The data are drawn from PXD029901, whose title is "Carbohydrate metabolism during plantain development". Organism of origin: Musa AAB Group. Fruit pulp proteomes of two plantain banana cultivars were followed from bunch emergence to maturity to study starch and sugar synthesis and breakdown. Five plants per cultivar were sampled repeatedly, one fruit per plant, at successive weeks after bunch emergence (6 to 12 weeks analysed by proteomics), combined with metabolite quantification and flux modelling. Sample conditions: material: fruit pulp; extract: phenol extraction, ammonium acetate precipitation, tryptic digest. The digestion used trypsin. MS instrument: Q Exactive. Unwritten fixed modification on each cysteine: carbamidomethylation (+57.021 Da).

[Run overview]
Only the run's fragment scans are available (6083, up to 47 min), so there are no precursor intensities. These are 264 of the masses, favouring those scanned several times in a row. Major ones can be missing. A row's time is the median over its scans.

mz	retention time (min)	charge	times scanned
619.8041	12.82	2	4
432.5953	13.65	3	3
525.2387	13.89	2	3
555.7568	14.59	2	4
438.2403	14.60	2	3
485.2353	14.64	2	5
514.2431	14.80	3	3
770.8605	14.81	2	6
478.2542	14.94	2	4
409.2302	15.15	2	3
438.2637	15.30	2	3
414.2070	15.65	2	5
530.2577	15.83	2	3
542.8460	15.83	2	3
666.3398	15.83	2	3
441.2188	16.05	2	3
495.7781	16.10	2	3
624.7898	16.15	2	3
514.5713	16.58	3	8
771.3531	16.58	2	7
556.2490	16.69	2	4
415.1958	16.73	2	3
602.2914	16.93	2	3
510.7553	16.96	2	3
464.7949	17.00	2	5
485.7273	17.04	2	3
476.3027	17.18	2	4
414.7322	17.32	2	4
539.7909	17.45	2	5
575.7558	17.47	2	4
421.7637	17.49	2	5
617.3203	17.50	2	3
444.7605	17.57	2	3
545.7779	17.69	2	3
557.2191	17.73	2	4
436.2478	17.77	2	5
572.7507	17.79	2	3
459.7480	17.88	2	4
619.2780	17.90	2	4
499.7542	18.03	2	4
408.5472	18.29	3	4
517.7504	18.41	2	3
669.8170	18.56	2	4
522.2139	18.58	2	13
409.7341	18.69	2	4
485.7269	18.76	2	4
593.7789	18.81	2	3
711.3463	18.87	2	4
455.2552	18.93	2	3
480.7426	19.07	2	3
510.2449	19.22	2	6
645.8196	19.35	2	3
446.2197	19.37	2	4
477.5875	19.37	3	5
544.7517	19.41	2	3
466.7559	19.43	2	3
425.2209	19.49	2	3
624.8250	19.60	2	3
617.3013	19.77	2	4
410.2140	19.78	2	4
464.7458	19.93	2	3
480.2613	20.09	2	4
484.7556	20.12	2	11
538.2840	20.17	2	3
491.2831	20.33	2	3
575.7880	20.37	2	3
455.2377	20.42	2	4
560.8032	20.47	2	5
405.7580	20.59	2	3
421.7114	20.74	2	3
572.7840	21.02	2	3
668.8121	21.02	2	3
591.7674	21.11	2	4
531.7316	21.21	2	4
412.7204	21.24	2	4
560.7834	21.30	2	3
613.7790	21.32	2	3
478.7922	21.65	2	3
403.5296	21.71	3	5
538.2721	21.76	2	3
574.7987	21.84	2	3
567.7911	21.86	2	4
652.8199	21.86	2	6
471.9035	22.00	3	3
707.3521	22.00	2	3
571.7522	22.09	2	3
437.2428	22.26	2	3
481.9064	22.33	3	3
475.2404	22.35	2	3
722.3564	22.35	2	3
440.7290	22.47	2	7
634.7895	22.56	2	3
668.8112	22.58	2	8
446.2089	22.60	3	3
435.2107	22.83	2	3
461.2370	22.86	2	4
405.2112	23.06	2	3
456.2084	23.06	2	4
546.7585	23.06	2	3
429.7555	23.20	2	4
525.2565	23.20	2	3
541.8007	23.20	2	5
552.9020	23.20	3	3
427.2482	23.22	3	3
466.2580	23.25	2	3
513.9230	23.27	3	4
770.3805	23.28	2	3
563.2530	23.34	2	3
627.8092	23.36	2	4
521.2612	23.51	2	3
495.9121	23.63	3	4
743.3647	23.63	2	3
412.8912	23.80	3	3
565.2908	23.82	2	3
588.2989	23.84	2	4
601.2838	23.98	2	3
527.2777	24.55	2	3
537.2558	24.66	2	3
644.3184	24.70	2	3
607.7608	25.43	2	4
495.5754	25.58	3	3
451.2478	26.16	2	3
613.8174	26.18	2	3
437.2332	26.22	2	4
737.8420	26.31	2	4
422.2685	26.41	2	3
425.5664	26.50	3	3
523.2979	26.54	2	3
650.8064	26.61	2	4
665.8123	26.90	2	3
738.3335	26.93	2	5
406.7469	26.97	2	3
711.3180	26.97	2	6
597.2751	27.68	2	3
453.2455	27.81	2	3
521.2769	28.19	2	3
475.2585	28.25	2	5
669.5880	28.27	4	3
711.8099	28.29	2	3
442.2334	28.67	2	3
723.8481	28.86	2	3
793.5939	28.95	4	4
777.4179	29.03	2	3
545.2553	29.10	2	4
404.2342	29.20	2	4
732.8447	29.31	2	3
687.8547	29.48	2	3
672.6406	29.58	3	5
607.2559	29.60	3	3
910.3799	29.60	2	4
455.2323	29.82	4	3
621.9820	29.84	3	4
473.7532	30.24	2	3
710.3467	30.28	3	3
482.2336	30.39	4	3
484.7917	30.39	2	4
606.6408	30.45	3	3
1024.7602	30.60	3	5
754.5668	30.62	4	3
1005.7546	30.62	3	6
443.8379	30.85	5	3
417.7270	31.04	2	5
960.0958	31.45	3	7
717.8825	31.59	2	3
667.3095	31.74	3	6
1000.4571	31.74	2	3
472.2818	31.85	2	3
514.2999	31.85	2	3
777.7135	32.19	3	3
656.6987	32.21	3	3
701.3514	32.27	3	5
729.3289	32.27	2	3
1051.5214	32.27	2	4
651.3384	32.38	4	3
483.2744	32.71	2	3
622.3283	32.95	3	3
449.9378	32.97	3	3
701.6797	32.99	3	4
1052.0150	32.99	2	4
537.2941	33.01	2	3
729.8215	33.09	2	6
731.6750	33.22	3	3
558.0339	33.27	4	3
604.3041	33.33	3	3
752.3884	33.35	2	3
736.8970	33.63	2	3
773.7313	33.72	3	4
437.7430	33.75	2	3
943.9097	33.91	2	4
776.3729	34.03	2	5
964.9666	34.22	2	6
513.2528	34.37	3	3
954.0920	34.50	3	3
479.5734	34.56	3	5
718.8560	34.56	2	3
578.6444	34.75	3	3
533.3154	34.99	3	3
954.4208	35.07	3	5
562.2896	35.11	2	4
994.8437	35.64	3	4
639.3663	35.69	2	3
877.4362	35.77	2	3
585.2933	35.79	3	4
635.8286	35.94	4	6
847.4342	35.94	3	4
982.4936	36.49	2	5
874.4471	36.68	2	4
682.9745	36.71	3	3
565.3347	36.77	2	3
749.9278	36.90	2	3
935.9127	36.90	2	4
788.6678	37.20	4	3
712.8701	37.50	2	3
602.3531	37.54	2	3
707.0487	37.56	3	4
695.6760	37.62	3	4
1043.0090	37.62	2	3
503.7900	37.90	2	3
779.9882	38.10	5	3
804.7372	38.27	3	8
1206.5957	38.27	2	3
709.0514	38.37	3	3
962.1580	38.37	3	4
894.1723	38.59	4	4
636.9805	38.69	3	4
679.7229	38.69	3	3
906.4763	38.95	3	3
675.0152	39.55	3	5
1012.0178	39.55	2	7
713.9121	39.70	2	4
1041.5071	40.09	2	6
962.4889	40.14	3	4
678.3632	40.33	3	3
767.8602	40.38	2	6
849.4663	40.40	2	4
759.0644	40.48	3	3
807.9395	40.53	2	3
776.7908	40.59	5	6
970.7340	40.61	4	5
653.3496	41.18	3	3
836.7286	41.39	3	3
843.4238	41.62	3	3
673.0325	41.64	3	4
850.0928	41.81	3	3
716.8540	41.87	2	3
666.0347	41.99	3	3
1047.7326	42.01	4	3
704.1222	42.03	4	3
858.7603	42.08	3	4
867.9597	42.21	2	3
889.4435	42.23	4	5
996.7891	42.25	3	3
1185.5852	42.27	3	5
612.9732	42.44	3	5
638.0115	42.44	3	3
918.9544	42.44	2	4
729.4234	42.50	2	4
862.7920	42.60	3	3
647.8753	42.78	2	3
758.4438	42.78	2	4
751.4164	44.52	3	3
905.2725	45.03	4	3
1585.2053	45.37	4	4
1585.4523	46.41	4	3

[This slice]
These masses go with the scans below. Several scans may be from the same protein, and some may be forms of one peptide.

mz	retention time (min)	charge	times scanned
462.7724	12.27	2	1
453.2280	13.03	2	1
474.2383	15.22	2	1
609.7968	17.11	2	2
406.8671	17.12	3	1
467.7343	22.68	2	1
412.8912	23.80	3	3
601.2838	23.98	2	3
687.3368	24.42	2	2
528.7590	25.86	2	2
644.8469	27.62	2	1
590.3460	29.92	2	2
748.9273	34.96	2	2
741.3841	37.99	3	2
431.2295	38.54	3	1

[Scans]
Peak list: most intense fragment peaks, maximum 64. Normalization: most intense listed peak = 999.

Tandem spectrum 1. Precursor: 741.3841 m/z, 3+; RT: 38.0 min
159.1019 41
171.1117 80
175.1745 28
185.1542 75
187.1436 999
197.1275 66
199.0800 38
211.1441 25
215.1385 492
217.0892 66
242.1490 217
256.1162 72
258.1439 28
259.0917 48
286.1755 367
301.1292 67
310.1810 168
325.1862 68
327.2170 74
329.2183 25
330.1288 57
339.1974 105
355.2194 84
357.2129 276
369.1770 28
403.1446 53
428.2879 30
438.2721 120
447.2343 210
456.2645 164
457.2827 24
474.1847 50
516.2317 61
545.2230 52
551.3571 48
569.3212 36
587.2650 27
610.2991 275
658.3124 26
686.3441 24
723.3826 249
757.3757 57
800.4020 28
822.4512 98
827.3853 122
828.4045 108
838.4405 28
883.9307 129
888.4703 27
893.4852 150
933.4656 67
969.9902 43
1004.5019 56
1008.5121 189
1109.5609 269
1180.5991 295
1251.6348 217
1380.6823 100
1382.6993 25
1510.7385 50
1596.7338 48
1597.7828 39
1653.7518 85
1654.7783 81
Likeliest peptide: TLAAVLGSEEAATDAVIYHYK (99%)
Matched peaks: internal AV at 171.1117, a2 at 187.1436, b2-H2O at 197.1275, b2 at 215.1385, internal AAV at 242.1490, internal LGS at 258.1439, internal EE at 259.0917, b3 at 286.1755, internal YH at 301.1292, a4 at 329.2183, internal EEA at 330.1288, b4 at 357.2129, internal GSEE at 403.1446, b5-H2O at 438.2721, y3 at 447.2343, b6-H2O at 551.3571, y4 at 610.2991, y5 at 723.3826, y6 at 822.4512, y15^2+ at 827.3853, y16^2+ at 883.9307, y7 at 893.4852, y17^2+ at 933.4656, y19^2+ at 1004.5019, y8 at 1008.5121, y9 at 1109.5609, y10 at 1180.5991, y11 at 1251.6348, y12 at 1380.6823

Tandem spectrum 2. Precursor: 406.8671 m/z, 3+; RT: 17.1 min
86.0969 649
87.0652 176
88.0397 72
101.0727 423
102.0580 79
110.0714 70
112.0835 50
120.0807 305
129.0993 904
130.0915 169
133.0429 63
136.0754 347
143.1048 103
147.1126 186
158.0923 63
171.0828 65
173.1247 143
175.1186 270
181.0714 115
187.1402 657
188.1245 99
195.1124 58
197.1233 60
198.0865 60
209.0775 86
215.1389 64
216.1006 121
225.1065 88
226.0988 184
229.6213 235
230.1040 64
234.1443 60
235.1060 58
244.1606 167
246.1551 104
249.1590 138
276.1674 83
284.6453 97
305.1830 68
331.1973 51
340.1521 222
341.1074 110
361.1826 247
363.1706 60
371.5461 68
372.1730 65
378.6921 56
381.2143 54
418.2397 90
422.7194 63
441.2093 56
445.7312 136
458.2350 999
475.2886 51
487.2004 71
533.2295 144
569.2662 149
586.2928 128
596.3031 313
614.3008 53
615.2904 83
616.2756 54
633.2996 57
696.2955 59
Likeliest peptide: QNDFKQPGER (75%); else ENNFKQPGER (15%)
Matched peaks, taking the likeliest candidate: Imm-D at 88.0397, a1 at 101.0727, Imm-F at 120.0807, y1-NH3 at 158.0923, y1 at 175.1186, y4^2+ at 229.6213, y5-H2O^2+ at 284.6453, b3-NH3 at 341.1074, y3 at 361.1826, b6-H2O^2+ at 372.1730, y7-NH3^2+ at 422.7194, y4-NH3 at 441.2093, y4 at 458.2350, y5-NH3 at 569.2662, y5 at 586.2928, b5-H2O at 615.2904, b5-NH3 at 616.2756, b5 at 633.2996

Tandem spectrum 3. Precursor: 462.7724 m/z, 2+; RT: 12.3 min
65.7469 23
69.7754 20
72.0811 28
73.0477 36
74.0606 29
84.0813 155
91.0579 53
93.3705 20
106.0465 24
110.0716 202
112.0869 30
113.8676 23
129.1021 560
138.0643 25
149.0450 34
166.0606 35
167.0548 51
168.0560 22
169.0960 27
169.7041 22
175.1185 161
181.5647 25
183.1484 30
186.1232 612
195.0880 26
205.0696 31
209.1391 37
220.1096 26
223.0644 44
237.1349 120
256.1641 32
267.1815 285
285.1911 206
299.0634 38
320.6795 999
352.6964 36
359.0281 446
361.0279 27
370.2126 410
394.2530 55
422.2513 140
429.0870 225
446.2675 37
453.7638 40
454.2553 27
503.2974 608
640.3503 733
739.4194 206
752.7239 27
Likeliest peptide: GKVHGSLAR (99%)
Matched peaks: Imm-V at 72.0811, Imm-K-NH3 at 84.0813, Imm-H at 110.0716, Imm-R-NH3 at 112.0869, b2-NH3 at 169.0960, y1 at 175.1185, b2 at 186.1232, internal HG at 195.0880, internal VH-CO at 209.1391, internal VH at 237.1349, b3-H2O at 267.1815, b3 at 285.1911, y6^2+ at 320.6795, y7^2+ at 370.2126, a4 at 394.2530, b4 at 422.2513, y4 at 446.2675, precursor-H2O^2+ at 453.7638, precursor-NH3^2+ at 454.2553, y5 at 503.2974, y6 at 640.3503, y7 at 739.4194

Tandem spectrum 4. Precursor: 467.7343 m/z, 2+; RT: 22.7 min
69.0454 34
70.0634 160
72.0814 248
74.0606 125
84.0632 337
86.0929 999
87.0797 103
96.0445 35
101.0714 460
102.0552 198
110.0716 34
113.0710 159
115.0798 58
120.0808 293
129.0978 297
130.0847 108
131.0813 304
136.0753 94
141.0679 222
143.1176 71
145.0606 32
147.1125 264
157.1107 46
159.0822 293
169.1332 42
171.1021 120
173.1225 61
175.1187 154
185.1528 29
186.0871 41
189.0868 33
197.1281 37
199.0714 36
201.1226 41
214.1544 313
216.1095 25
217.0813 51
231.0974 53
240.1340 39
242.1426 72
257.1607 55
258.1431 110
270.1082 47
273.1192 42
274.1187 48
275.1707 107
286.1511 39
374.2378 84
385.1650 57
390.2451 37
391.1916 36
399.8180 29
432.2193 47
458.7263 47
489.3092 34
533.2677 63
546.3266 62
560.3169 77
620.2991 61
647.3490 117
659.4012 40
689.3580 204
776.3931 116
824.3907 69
Likeliest peptide: GTESWVQK (98%)
Matched peaks: Imm-V at 72.0814, Imm-T at 74.0606, Imm-Q at 101.0714, Imm-E at 102.0552, y1-NH3 at 130.0847, a2 at 131.0813, b2-H2O at 141.0679, y1 at 147.1125, y2-H2O at 257.1607, y2-NH3 at 258.1431, b3-H2O at 270.1082, y2 at 275.1707, y3 at 374.2378, precursor-H2O^2+ at 458.7263, y4 at 560.3169, y5 at 647.3490, y6 at 776.3931

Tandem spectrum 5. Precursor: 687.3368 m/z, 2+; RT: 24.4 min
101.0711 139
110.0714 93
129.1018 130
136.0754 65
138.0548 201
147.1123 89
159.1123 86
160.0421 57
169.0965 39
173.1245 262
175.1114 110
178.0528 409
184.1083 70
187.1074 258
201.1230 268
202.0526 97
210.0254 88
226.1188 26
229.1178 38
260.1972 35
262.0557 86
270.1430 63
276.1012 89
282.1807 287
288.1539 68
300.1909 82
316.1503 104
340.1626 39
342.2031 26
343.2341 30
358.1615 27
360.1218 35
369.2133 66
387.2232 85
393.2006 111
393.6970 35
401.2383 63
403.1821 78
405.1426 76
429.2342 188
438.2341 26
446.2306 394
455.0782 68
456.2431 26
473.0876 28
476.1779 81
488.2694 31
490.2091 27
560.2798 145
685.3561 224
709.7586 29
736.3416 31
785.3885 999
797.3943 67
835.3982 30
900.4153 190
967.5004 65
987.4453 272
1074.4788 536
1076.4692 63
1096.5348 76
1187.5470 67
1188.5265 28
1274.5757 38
Likeliest peptide: VSISSDPQNPSSR (99%)
Matched peaks: Imm-Q at 101.0711, a2 at 159.1123, b2-H2O at 169.0965, b2 at 187.1074, internal SI at 201.1230, internal PQ at 226.1188, internal SIS-H2O at 270.1430, b3-H2O at 282.1807, internal SIS at 288.1539, b3 at 300.1909, internal PQN at 340.1626, b4-H2O at 369.2133, b4 at 387.2232, y7^2+ at 393.2006, internal ISSD at 403.1821, y4 at 446.2306, b5-H2O at 456.2431, y5 at 560.2798, y7 at 785.3885, y8 at 900.4153, y9 at 987.4453, y10 at 1074.4788

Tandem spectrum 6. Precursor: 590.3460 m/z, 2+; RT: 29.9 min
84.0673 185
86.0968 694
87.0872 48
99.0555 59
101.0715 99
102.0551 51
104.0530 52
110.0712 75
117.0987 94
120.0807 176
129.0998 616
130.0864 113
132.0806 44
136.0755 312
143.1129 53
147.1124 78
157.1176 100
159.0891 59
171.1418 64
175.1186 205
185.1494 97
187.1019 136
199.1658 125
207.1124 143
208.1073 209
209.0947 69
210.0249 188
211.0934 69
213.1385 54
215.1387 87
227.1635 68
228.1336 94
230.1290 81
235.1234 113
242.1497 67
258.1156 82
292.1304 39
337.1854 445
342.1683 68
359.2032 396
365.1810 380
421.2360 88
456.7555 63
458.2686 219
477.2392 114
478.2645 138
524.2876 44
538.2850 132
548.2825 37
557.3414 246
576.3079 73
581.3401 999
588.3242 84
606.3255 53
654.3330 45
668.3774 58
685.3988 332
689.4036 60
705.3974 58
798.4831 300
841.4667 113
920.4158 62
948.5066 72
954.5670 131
Likeliest peptide: QPGVLQVVPSR (99%)
Matched peaks: Imm-L/I at 86.0968, a1 at 101.0715, y1 at 175.1186, b2-H2O at 208.1073, b2-NH3 at 209.0947, internal QV at 228.1336, internal LQ at 242.1497, y3 at 359.2032, b4-NH3 at 365.1810, y4 at 458.2686, b5-NH3 at 478.2645, y5 at 557.3414, precursor-H2O^2+ at 581.3401, b6-NH3 at 606.3255, y6-NH3 at 668.3774, y6 at 685.3988, b7-NH3 at 705.3974, y7 at 798.4831, y9 at 954.5670

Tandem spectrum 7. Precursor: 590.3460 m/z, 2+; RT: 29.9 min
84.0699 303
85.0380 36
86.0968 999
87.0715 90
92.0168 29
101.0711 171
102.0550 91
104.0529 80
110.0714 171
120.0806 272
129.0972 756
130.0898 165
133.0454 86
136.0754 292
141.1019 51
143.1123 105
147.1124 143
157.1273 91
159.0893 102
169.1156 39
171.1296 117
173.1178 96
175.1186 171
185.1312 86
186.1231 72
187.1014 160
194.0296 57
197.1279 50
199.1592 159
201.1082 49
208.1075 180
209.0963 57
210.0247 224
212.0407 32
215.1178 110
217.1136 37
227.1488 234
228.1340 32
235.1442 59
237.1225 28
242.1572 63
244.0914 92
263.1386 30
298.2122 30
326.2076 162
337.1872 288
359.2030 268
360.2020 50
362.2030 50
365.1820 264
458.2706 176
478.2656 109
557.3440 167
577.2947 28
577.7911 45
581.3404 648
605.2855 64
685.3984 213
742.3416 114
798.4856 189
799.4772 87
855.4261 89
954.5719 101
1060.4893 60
Same precursor as scan 6 and at about the same time. Recurring here: that scan's y1, y3, y4, y5, y6, y7 and y9.
Likeliest peptide: QPGVLQVVPSR (99%)
Matched peaks: Imm-L/I at 86.0968, a1 at 101.0711, y1 at 175.1186, b2-H2O at 208.1075, y3 at 359.2030, b4-NH3 at 365.1820, y4 at 458.2706, b5-NH3 at 478.2656, y5 at 557.3440, precursor-H2O^2+ at 581.3404, y6 at 685.3984, y7 at 798.4856, y9 at 954.5719

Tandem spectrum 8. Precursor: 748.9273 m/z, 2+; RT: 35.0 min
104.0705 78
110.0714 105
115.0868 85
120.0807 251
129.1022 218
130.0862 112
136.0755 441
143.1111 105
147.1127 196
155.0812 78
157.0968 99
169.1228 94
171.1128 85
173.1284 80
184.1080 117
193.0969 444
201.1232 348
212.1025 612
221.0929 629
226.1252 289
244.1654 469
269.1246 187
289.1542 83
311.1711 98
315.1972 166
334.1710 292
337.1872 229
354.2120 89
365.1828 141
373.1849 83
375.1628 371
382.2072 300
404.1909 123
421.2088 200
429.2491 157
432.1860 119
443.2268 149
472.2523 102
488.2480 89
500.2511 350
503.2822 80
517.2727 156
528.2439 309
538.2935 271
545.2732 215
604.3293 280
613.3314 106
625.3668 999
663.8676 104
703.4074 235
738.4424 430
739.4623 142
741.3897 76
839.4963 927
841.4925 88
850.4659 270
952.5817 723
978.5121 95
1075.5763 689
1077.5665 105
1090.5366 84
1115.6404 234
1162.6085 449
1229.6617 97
Likeliest peptide: LGPNYLTLPVNAPK (99%)
Matched peaks: y1-H2O at 129.1022, y1-NH3 at 130.0862, Imm-Y at 136.0755, y1 at 147.1127, b2 at 171.1128, y2 at 244.1654, internal GPN at 269.1246, internal PVN at 311.1711, y3 at 315.1972, a4 at 354.2120, b4-NH3 at 365.1828, internal PNY at 375.1628, b4 at 382.2072, y4 at 429.2491, internal GPNY at 432.1860, internal PNYL at 488.2480, a5 at 517.2727, b5-NH3 at 528.2439, b5 at 545.2732, y6 at 625.3668, y12^2+ at 663.8676, y7 at 738.4424, b7-H2O at 741.3897, y8 at 839.4963, y9 at 952.5817, y10 at 1115.6404
Another precursor seems to contribute: GYISPQFVTNLEK, 2+, precursor 748.39. Ions: b2 at 221.0929, b4 at 421.2088, y4 at 503.2822, y5 at 604.3293, y7 at 850.4659, y9 at 1075.5763, y10 at 1162.6085

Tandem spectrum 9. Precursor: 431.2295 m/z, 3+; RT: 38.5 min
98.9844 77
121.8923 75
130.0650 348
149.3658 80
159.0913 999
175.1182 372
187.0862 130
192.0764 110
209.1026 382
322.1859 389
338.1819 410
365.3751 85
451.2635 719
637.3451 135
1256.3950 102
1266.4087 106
Likeliest peptide: AHLFWWLYR (99%)
Matched peaks: Imm-W at 159.0913, y1 at 175.1182, b2 at 209.1026, b3 at 322.1859, y2 at 338.1819, y3 at 451.2635, y4 at 637.3451

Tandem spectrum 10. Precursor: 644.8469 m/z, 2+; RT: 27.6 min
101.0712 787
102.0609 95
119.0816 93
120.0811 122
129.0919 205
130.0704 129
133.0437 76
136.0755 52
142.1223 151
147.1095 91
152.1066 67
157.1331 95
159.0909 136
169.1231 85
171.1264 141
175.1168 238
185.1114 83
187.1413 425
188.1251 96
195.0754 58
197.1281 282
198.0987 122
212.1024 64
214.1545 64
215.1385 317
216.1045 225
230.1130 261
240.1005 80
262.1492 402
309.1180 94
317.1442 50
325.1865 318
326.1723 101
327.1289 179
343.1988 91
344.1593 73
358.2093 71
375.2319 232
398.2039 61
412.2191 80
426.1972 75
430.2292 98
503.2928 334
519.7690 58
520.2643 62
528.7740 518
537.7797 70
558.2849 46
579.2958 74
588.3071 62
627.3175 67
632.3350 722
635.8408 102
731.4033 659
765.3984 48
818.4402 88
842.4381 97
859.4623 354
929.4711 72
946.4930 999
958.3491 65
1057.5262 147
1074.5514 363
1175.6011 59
Likeliest peptide: LTQSQVEQLSR (99%)
Matched peaks: Imm-Q at 101.0712, y1 at 175.1168, a2 at 187.1413, b2-H2O at 197.1281, internal TQ-H2O at 212.1024, b2 at 215.1385, internal TQ at 230.1130, y2 at 262.1492, internal TQS at 317.1442, b3-H2O at 325.1865, b3-NH3 at 326.1723, b3 at 343.1988, y3-NH3 at 358.2093, y3 at 375.2319, b4-H2O at 412.2191, b4 at 430.2292, y4 at 503.2928, y9-H2O^2+ at 528.7740, y9^2+ at 537.7797, b5 at 558.2849, y10-H2O^2+ at 579.2958, y10^2+ at 588.3071, y5 at 632.3350, precursor-H2O^2+ at 635.8408, y6 at 731.4033, y7-NH3 at 842.4381, y7 at 859.4623, y8-NH3 at 929.4711, y8 at 946.4930, y9-NH3 at 1057.5262, y9 at 1074.5514, y10 at 1175.6011

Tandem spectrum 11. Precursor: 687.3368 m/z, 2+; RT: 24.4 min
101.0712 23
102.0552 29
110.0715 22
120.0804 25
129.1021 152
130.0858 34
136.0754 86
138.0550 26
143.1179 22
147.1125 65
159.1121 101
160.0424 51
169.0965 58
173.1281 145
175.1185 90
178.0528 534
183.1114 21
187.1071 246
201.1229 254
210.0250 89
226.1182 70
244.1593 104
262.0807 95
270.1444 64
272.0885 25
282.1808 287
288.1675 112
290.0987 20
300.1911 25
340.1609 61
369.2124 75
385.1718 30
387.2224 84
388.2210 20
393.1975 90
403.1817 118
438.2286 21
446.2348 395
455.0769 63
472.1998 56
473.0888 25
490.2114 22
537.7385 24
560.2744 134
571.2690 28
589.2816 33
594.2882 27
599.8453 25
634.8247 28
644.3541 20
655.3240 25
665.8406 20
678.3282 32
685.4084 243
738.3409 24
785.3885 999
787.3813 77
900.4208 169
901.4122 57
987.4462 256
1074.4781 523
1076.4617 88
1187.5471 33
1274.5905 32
The same precursor as scan 5 and at about the same time. Recurring here: that scan's b4, y4, y5, y7, y7^2+, y8, y9 and y10.
Likeliest peptide: VSISSDPQNPSSR (99%)
Matched peaks: Imm-Q at 101.0712, a2 at 159.1121, b2-H2O at 169.0965, internal SI-CO at 173.1281, y1 at 175.1185, internal SI-H2O at 183.1114, b2 at 187.1071, internal SI at 201.1229, internal PQ at 226.1182, internal SSD-H2O at 272.0885, b3-H2O at 282.1808, internal SSD at 290.0987, b3 at 300.1911, internal PQN at 340.1609, b4-H2O at 369.2124, b4 at 387.2224, y7^2+ at 393.1975, internal ISSD at 403.1817, y4 at 446.2348, y10^2+ at 537.7385, y5 at 560.2744, b6-H2O at 571.2690, b6 at 589.2816, y11^2+ at 594.2882, precursor-H2O^2+ at 678.3282, y7 at 785.3885, y8 at 900.4208, y9 at 987.4462, y10 at 1074.4781, y12 at 1274.5905

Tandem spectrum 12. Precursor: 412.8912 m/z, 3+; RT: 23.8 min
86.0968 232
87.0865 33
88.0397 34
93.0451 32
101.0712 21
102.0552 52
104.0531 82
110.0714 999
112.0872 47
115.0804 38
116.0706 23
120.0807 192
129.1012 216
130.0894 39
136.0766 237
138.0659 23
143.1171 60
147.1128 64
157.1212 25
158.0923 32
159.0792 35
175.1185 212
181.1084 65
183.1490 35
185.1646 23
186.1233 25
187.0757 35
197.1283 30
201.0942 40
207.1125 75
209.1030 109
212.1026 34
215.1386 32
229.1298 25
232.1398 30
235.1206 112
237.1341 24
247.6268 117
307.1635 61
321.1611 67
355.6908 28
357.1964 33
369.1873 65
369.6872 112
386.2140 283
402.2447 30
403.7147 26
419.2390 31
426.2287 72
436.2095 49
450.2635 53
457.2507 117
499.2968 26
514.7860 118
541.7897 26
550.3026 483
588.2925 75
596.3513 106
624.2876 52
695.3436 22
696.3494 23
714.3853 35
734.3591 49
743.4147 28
Likeliest peptide: HAERFPIPNR (99%)
Matched peaks: Imm-L/I at 86.0968, Imm-E at 102.0552, Imm-H at 110.0714, Imm-R-NH3 at 112.0872, Imm-F at 120.0807, y1-NH3 at 158.0923, y1 at 175.1185, a2 at 181.1084, b2 at 209.1030, internal PN at 212.1026, b4^2+ at 247.6268, b5^2+ at 321.1611, y3-NH3 at 369.1873, b6^2+ at 369.6872, y3 at 386.2140, b7^2+ at 426.2287, y7^2+ at 450.2635, y4 at 499.2968, y8^2+ at 514.7860, y9-NH3^2+ at 541.7897, y9^2+ at 550.3026, y5 at 596.3513, b5-NH3 at 624.2876, y6 at 743.4147

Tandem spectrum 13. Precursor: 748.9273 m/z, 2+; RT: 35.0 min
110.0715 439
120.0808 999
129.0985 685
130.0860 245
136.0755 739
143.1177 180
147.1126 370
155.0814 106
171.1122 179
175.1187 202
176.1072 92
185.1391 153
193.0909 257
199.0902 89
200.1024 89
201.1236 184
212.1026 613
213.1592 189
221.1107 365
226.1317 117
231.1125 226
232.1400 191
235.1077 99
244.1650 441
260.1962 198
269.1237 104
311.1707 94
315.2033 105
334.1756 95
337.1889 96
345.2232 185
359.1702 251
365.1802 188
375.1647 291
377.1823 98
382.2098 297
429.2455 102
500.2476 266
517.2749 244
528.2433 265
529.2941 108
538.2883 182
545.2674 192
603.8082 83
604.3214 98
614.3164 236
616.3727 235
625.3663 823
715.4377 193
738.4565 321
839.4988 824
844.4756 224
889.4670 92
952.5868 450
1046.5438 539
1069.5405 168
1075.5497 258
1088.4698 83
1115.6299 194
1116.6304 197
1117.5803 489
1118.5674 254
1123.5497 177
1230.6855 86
Same precursor as scan 8 and at about the same time. Recurring here: scan 8's y2, y3, y4, y6, y7, y8, y9 and y10.
Likeliest peptide: LGPNYLTLPVNAPK (99%)
Matched peaks: y1-NH3 at 130.0860, Imm-Y at 136.0755, a2 at 143.1177, y1 at 147.1126, b2 at 171.1122, y2 at 244.1650, internal GPN at 269.1237, internal PVN at 311.1707, y3 at 315.2033, b4-NH3 at 365.1802, internal PNY at 375.1647, b4 at 382.2098, y4 at 429.2455, a5 at 517.2749, b5-NH3 at 528.2433, b5 at 545.2674, y6 at 625.3663, y7 at 738.4565, y8 at 839.4988, y9 at 952.5868, y10 at 1115.6299, y10 13C at 1116.6304

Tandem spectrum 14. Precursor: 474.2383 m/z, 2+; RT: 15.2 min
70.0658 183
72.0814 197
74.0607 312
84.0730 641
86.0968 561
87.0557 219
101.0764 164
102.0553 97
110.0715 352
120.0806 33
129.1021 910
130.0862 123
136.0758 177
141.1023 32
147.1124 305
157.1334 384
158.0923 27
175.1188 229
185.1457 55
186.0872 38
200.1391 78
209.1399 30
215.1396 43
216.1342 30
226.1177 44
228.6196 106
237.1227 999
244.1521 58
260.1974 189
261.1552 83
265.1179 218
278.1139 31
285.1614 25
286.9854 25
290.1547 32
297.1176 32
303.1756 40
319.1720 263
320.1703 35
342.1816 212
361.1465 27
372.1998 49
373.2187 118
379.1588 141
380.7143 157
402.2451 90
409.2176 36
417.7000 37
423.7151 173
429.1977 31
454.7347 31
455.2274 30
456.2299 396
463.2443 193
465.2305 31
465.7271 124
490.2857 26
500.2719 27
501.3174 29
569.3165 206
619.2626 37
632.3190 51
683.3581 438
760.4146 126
Likeliest peptide: TYNLHGSR (99%)
Matched peaks: a1 at 74.0607, Imm-L/I at 86.0968, Imm-N at 87.0557, Imm-H at 110.0715, Imm-Y at 136.0758, y1-NH3 at 158.0923, y1 at 175.1188, y4^2+ at 228.6196, a2 at 237.1227, b2 at 265.1179, internal YN at 278.1139, y5^2+ at 285.1614, y3 at 319.1720, y6^2+ at 342.1816, b3-H2O at 361.1465, b3 at 379.1588, y7^2+ at 423.7151, y4 at 456.2299, precursor-H2O^2+ at 465.2305, precursor-NH3^2+ at 465.7271, y5 at 569.3165, y6 at 683.3581

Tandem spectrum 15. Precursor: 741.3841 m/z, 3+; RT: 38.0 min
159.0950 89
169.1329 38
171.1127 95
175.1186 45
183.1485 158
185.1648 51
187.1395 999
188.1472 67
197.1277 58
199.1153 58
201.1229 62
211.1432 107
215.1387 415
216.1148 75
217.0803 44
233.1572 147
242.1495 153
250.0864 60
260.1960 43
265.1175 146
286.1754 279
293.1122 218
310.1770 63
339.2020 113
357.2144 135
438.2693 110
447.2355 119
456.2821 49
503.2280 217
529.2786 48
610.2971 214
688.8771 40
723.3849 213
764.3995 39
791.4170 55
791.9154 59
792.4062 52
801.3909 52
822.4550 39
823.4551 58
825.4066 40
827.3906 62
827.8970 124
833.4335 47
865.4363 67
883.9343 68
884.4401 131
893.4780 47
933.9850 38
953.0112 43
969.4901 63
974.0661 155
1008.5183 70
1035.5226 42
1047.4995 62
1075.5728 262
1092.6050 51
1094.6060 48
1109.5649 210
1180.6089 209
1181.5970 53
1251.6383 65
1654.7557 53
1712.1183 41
Same precursor as scan 1 and at about the same time. The peaks in common include scan 1's y6, y7, y8, y9, y10, y11, y15^2+ and y16^2+.
Likeliest peptide: TLAAVLGSEEAATDAVIYHYK (99%)
Matched peaks: b2-H2O at 197.1277, b2 at 215.1387, internal AAV at 242.1495, b3 at 286.1754, y2 at 310.1770, b4-H2O at 339.2020, b4 at 357.2144, b5-H2O at 438.2693, y3 at 447.2355, b5 at 456.2821, y4 at 610.2971, y5 at 723.3849, y6 at 822.4550, y15^2+ at 827.3906, y15^2+ 13C at 827.8970, y16^2+ at 883.9343, y16^2+ 13C at 884.4401, y7 at 893.4780, y8 at 1008.5183, y9 at 1109.5649, y10 at 1180.6089, y11 at 1251.6383

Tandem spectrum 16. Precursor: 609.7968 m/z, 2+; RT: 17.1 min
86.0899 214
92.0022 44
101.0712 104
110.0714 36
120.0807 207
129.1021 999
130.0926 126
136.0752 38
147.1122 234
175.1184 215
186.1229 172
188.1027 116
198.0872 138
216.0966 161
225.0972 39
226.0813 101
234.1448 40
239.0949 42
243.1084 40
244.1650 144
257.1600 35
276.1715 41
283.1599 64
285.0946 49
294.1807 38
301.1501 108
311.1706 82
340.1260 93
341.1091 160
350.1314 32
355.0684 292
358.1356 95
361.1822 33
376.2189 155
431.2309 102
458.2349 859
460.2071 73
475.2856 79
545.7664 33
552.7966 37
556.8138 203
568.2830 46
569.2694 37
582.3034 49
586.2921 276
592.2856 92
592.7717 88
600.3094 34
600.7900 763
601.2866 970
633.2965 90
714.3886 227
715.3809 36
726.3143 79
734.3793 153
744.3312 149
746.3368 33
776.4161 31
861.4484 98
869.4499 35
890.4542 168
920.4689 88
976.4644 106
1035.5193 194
Likeliest peptide: QNDFKQPGER (99%)
Matched peaks: a1 at 101.0712, Imm-F at 120.0807, y1 at 175.1184, b2-H2O at 225.0972, b2-NH3 at 226.0813, b2 at 243.1084, internal KQ at 257.1600, internal FK at 276.1715, b3-H2O at 340.1260, b3-NH3 at 341.1091, b3 at 358.1356, y3 at 361.1822, y7^2+ at 431.2309, y4 at 458.2349, y9^2+ at 545.7664, y5-H2O at 568.2830, y5-NH3 at 569.2694, y5 at 586.2921, precursor-H2O^2+ at 600.7900, precursor-NH3^2+ at 601.2866, b5 at 633.2965, y6 at 714.3886, b6-NH3 at 744.3312, y7 at 861.4484

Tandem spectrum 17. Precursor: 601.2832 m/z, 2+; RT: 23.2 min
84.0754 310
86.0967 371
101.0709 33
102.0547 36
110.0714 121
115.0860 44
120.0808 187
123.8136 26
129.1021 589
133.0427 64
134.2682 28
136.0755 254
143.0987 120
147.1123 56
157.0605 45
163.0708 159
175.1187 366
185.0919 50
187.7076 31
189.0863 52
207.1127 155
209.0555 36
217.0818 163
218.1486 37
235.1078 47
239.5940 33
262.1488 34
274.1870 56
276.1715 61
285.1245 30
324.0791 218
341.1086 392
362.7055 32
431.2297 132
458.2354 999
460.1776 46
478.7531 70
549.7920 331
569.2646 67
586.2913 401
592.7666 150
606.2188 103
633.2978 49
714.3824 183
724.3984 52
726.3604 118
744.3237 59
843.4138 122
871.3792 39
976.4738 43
Compared with scan 16, the neutral mass is about 17.03 Da lighter. Recurring here: that scan's y1, y4, y5, y6 and y7^2+. Shifted by that mass: that scan's b3 to 341.1086.
Likeliest peptide: (pyro)-QNDFKQPGER (99%)
Matched peaks: Imm-Q at 101.0709, Imm-E at 102.0547, Imm-F at 120.0808, y1 at 175.1187, b2-NH3 at 209.0555, internal FK at 276.1715, b3-NH3 at 324.0791, b3 at 341.1086, y7^2+ at 431.2297, y4 at 458.2354, y5-NH3 at 569.2646, y5 at 586.2913, precursor-NH3^2+ at 592.7666, y6 at 714.3824, b6 at 744.3237, y8 at 976.4738

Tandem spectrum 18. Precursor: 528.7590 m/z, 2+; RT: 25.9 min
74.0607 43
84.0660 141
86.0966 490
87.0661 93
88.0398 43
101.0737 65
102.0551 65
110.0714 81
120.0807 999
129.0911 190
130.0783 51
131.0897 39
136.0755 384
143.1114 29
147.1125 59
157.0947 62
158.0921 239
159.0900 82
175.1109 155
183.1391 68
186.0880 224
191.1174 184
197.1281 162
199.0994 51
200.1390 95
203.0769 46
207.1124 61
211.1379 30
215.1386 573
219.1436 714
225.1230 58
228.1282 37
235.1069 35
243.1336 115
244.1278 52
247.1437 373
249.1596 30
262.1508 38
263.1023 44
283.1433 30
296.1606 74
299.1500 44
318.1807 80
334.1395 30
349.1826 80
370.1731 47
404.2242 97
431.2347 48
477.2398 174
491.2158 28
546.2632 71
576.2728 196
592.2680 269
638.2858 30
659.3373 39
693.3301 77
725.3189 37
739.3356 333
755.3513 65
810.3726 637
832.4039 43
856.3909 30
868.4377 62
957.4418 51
Likeliest peptide: VFAYGDTQR (99%)
Matched peaks: Imm-T at 74.0607, Imm-D at 88.0398, Imm-F at 120.0807, Imm-Y at 136.0755, y1-NH3 at 158.0921, b2 at 247.1437, b3 at 318.1807, y6^2+ at 370.1731, y3 at 404.2242, y5 at 576.2728, y6 at 739.3356, y7 at 810.3726, y8 at 957.4418

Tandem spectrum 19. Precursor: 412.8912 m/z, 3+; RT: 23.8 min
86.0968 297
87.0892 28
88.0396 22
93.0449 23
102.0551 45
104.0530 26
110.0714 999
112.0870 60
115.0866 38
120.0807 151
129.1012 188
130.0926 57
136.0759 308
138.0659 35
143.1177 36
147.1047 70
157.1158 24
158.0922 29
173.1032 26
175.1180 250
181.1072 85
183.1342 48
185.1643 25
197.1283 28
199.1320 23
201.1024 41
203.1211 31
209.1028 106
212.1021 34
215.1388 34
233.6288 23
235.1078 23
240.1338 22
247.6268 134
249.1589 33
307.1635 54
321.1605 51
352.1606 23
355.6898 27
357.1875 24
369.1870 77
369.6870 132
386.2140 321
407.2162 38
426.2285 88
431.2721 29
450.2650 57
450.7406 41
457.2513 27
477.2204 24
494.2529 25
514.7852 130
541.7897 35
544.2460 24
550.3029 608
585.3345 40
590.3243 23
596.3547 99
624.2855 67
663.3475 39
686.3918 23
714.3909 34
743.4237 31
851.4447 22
Same precursor as scan 12 and at about the same time. Recurring here: scan 12's b7^2+, y1, y3, y5, y6, y7^2+, y8^2+ and y9^2+.
Likeliest peptide: HAERFPIPNR (99%)
Matched peaks: Imm-L/I at 86.0968, Imm-E at 102.0551, Imm-H at 110.0714, Imm-R-NH3 at 112.0870, Imm-F at 120.0807, y1-NH3 at 158.0922, y1 at 175.1180, a2 at 181.1072, b2 at 209.1028, internal PN at 212.1021, b4^2+ at 247.6268, b5^2+ at 321.1605, internal AER at 357.1875, y3-NH3 at 369.1870, b6^2+ at 369.6870, y3 at 386.2140, precursor-NH3^3+ at 407.2162, b7^2+ at 426.2285, y7^2+ at 450.2650, b4-NH3 at 477.2204, y8^2+ at 514.7852, y9-NH3^2+ at 541.7897, y9^2+ at 550.3029, y5 at 596.3547, b5-NH3 at 624.2855, y6 at 743.4237, b7 at 851.4447

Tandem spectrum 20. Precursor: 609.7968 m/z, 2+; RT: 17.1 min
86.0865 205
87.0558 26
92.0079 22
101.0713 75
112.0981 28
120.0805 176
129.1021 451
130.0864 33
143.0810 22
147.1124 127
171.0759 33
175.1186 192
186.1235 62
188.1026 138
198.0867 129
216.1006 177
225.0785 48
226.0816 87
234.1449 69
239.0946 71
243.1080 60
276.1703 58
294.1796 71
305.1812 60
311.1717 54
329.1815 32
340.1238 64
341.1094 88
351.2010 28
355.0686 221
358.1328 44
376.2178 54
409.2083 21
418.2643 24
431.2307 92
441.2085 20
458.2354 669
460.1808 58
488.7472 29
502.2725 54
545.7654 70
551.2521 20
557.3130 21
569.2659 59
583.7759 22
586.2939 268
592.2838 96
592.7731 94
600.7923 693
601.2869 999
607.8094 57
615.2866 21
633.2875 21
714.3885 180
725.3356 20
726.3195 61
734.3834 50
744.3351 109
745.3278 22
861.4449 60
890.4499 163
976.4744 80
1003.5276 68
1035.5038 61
The same precursor as scan 16 and at about the same time. Shared peaks include scan 16's b5, y1, y4, y5, y6, y7, y7^2+ and y9^2+.
Likeliest peptide: QNDFKQPGER (99%)
Matched peaks: Imm-N at 87.0558, a1 at 101.0713, Imm-F at 120.0805, y1 at 175.1186, b2-NH3 at 226.0816, b2 at 243.1080, internal FK at 276.1703, b3-H2O at 340.1238, b3-NH3 at 341.1094, b3 at 358.1328, y7^2+ at 431.2307, y4-NH3 at 441.2085, y4 at 458.2354, y8^2+ at 488.7472, y9^2+ at 545.7654, y5-NH3 at 569.2659, y5 at 586.2939, precursor-H2O^2+ at 600.7923, precursor-NH3^2+ at 601.2869, b5-H2O at 615.2866, b5 at 633.2875, y6 at 714.3885, b6-NH3 at 744.3351, y7 at 861.4449, y8 at 976.4744

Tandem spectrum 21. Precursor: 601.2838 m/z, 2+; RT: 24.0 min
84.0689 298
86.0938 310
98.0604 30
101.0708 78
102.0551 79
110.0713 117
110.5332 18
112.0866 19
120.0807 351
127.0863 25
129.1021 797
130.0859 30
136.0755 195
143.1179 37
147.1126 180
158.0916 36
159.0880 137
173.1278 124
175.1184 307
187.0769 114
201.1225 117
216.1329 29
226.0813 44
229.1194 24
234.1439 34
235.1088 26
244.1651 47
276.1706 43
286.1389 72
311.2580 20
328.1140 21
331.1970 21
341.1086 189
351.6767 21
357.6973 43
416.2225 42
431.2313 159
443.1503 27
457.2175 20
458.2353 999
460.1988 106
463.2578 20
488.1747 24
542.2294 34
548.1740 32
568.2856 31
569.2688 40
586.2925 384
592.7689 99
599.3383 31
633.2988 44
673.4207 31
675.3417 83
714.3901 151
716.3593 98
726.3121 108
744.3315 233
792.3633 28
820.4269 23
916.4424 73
The same precursor as scan 17. Shared peaks include that scan's b3, b6, y1, y4, y5, y6 and y7^2+.
Likeliest peptide: (pyro)-QNDFKQPGER (99%)
Matched peaks: Imm-Q at 101.0708, Imm-E at 102.0551, Imm-R-NH3 at 112.0866, Imm-F at 120.0807, y1-NH3 at 158.0916, y1 at 175.1184, b2 at 226.0813, internal FK at 276.1706, b3 at 341.1086, y6^2+ at 357.6973, y7^2+ at 431.2313, y4 at 458.2353, b4 at 488.1747, y5-H2O at 568.2856, y5-NH3 at 569.2688, y5 at 586.2925, precursor-NH3^2+ at 592.7689, y6 at 714.3901, b6-H2O at 726.3121, b6 at 744.3315

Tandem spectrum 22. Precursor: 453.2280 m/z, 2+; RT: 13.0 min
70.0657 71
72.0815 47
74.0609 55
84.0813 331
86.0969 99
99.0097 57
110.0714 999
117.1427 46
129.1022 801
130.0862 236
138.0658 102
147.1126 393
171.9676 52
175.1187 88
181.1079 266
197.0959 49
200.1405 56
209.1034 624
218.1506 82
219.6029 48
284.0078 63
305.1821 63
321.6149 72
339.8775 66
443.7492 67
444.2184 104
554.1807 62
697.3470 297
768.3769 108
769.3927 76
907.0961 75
Likeliest peptide: HATSGFSAK (99%)
Matched peaks: Imm-T at 74.0609, Imm-K-NH3 at 84.0813, Imm-H at 110.0714, y1-H2O at 129.1022, y1-NH3 at 130.0862, y1 at 147.1126, a2 at 181.1079, y2-H2O at 200.1405, b2 at 209.1034, y2 at 218.1506, y3 at 305.1821, precursor-H2O^2+ at 444.2184, y7 at 697.3470, y8 at 768.3769

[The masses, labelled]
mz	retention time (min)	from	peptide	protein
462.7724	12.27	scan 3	GKVHGSLAR	40S ribosomal protein S30 (A0A804IJL4)
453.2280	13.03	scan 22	HATSGFSAK	(wild Malaysian banana) hypothetical protein (A0A804IZJ2)
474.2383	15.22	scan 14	TYNLHGSR	(wild Malaysian banana) hypothetical protein (A0A804IZJ2)
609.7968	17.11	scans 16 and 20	QNDFKQPGER	Catalase (A0A804HSM9)
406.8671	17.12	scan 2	QNDFKQPGER (uncertain)	Catalase (A0A804HSM9), if the peptide is right
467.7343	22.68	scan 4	GTESWVQK	Carboxypeptidase (A0A8D7ATK0)
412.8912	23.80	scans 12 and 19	HAERFPIPNR	Catalase (A0A804HSM9)
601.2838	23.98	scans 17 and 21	(pyro)-QNDFKQPGER	Catalase (A0A804HSM9)
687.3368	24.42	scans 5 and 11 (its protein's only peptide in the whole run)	VSISSDPQNPSSR	(wild Malaysian banana) hypothetical protein (A0A804K4W0) (rests on one peptide)
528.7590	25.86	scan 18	VFAYGDTQR	Catalase (A0A804HSM9)
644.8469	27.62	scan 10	LTQSQVEQLSR	(wild Malaysian banana) hypothetical protein (A0A804IZJ2)
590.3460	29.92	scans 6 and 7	QPGVLQVVPSR	(wild Malaysian banana) hypothetical protein (A0A804IZJ2)
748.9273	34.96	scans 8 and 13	LGPNYLTLPVNAPK	Catalase (A0A804HSM9)
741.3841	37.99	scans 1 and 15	TLAAVLGSEEAATDAVIYHYK	(wild Malaysian banana) hypothetical protein (A0A804IZJ2)
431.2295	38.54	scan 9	AHLFWWLYR	Carboxypeptidase (A0A8D7ATK0)

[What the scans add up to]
- Scans 1, 6, 7, 10, 14, 15 and 22: 5 peptides of (wild Malaysian banana) hypothetical protein (GSMUA_253350.1, A0A804IZJ2, Musa acuminata). These scans cover residues 61-120 of its 129 residues.
- Scans 4 and 9: 2 peptides of Carboxypeptidase (GSMUA_310960.1, A0A8D7ATK0, Musa acuminata). These scans cover residues 55-63 and 389-396 of its 468 residues.
- Scans 8, 12, 13, 16, 17, 18, 19, 20 and 21: 4 peptides of Catalase (GSMUA_294610.1, A0A804HSM9, Musa acuminata). These scans cover residues 345-353, 356-369, 402-411 and 425-434 of its 492 residues. Scan 2 may belong here too.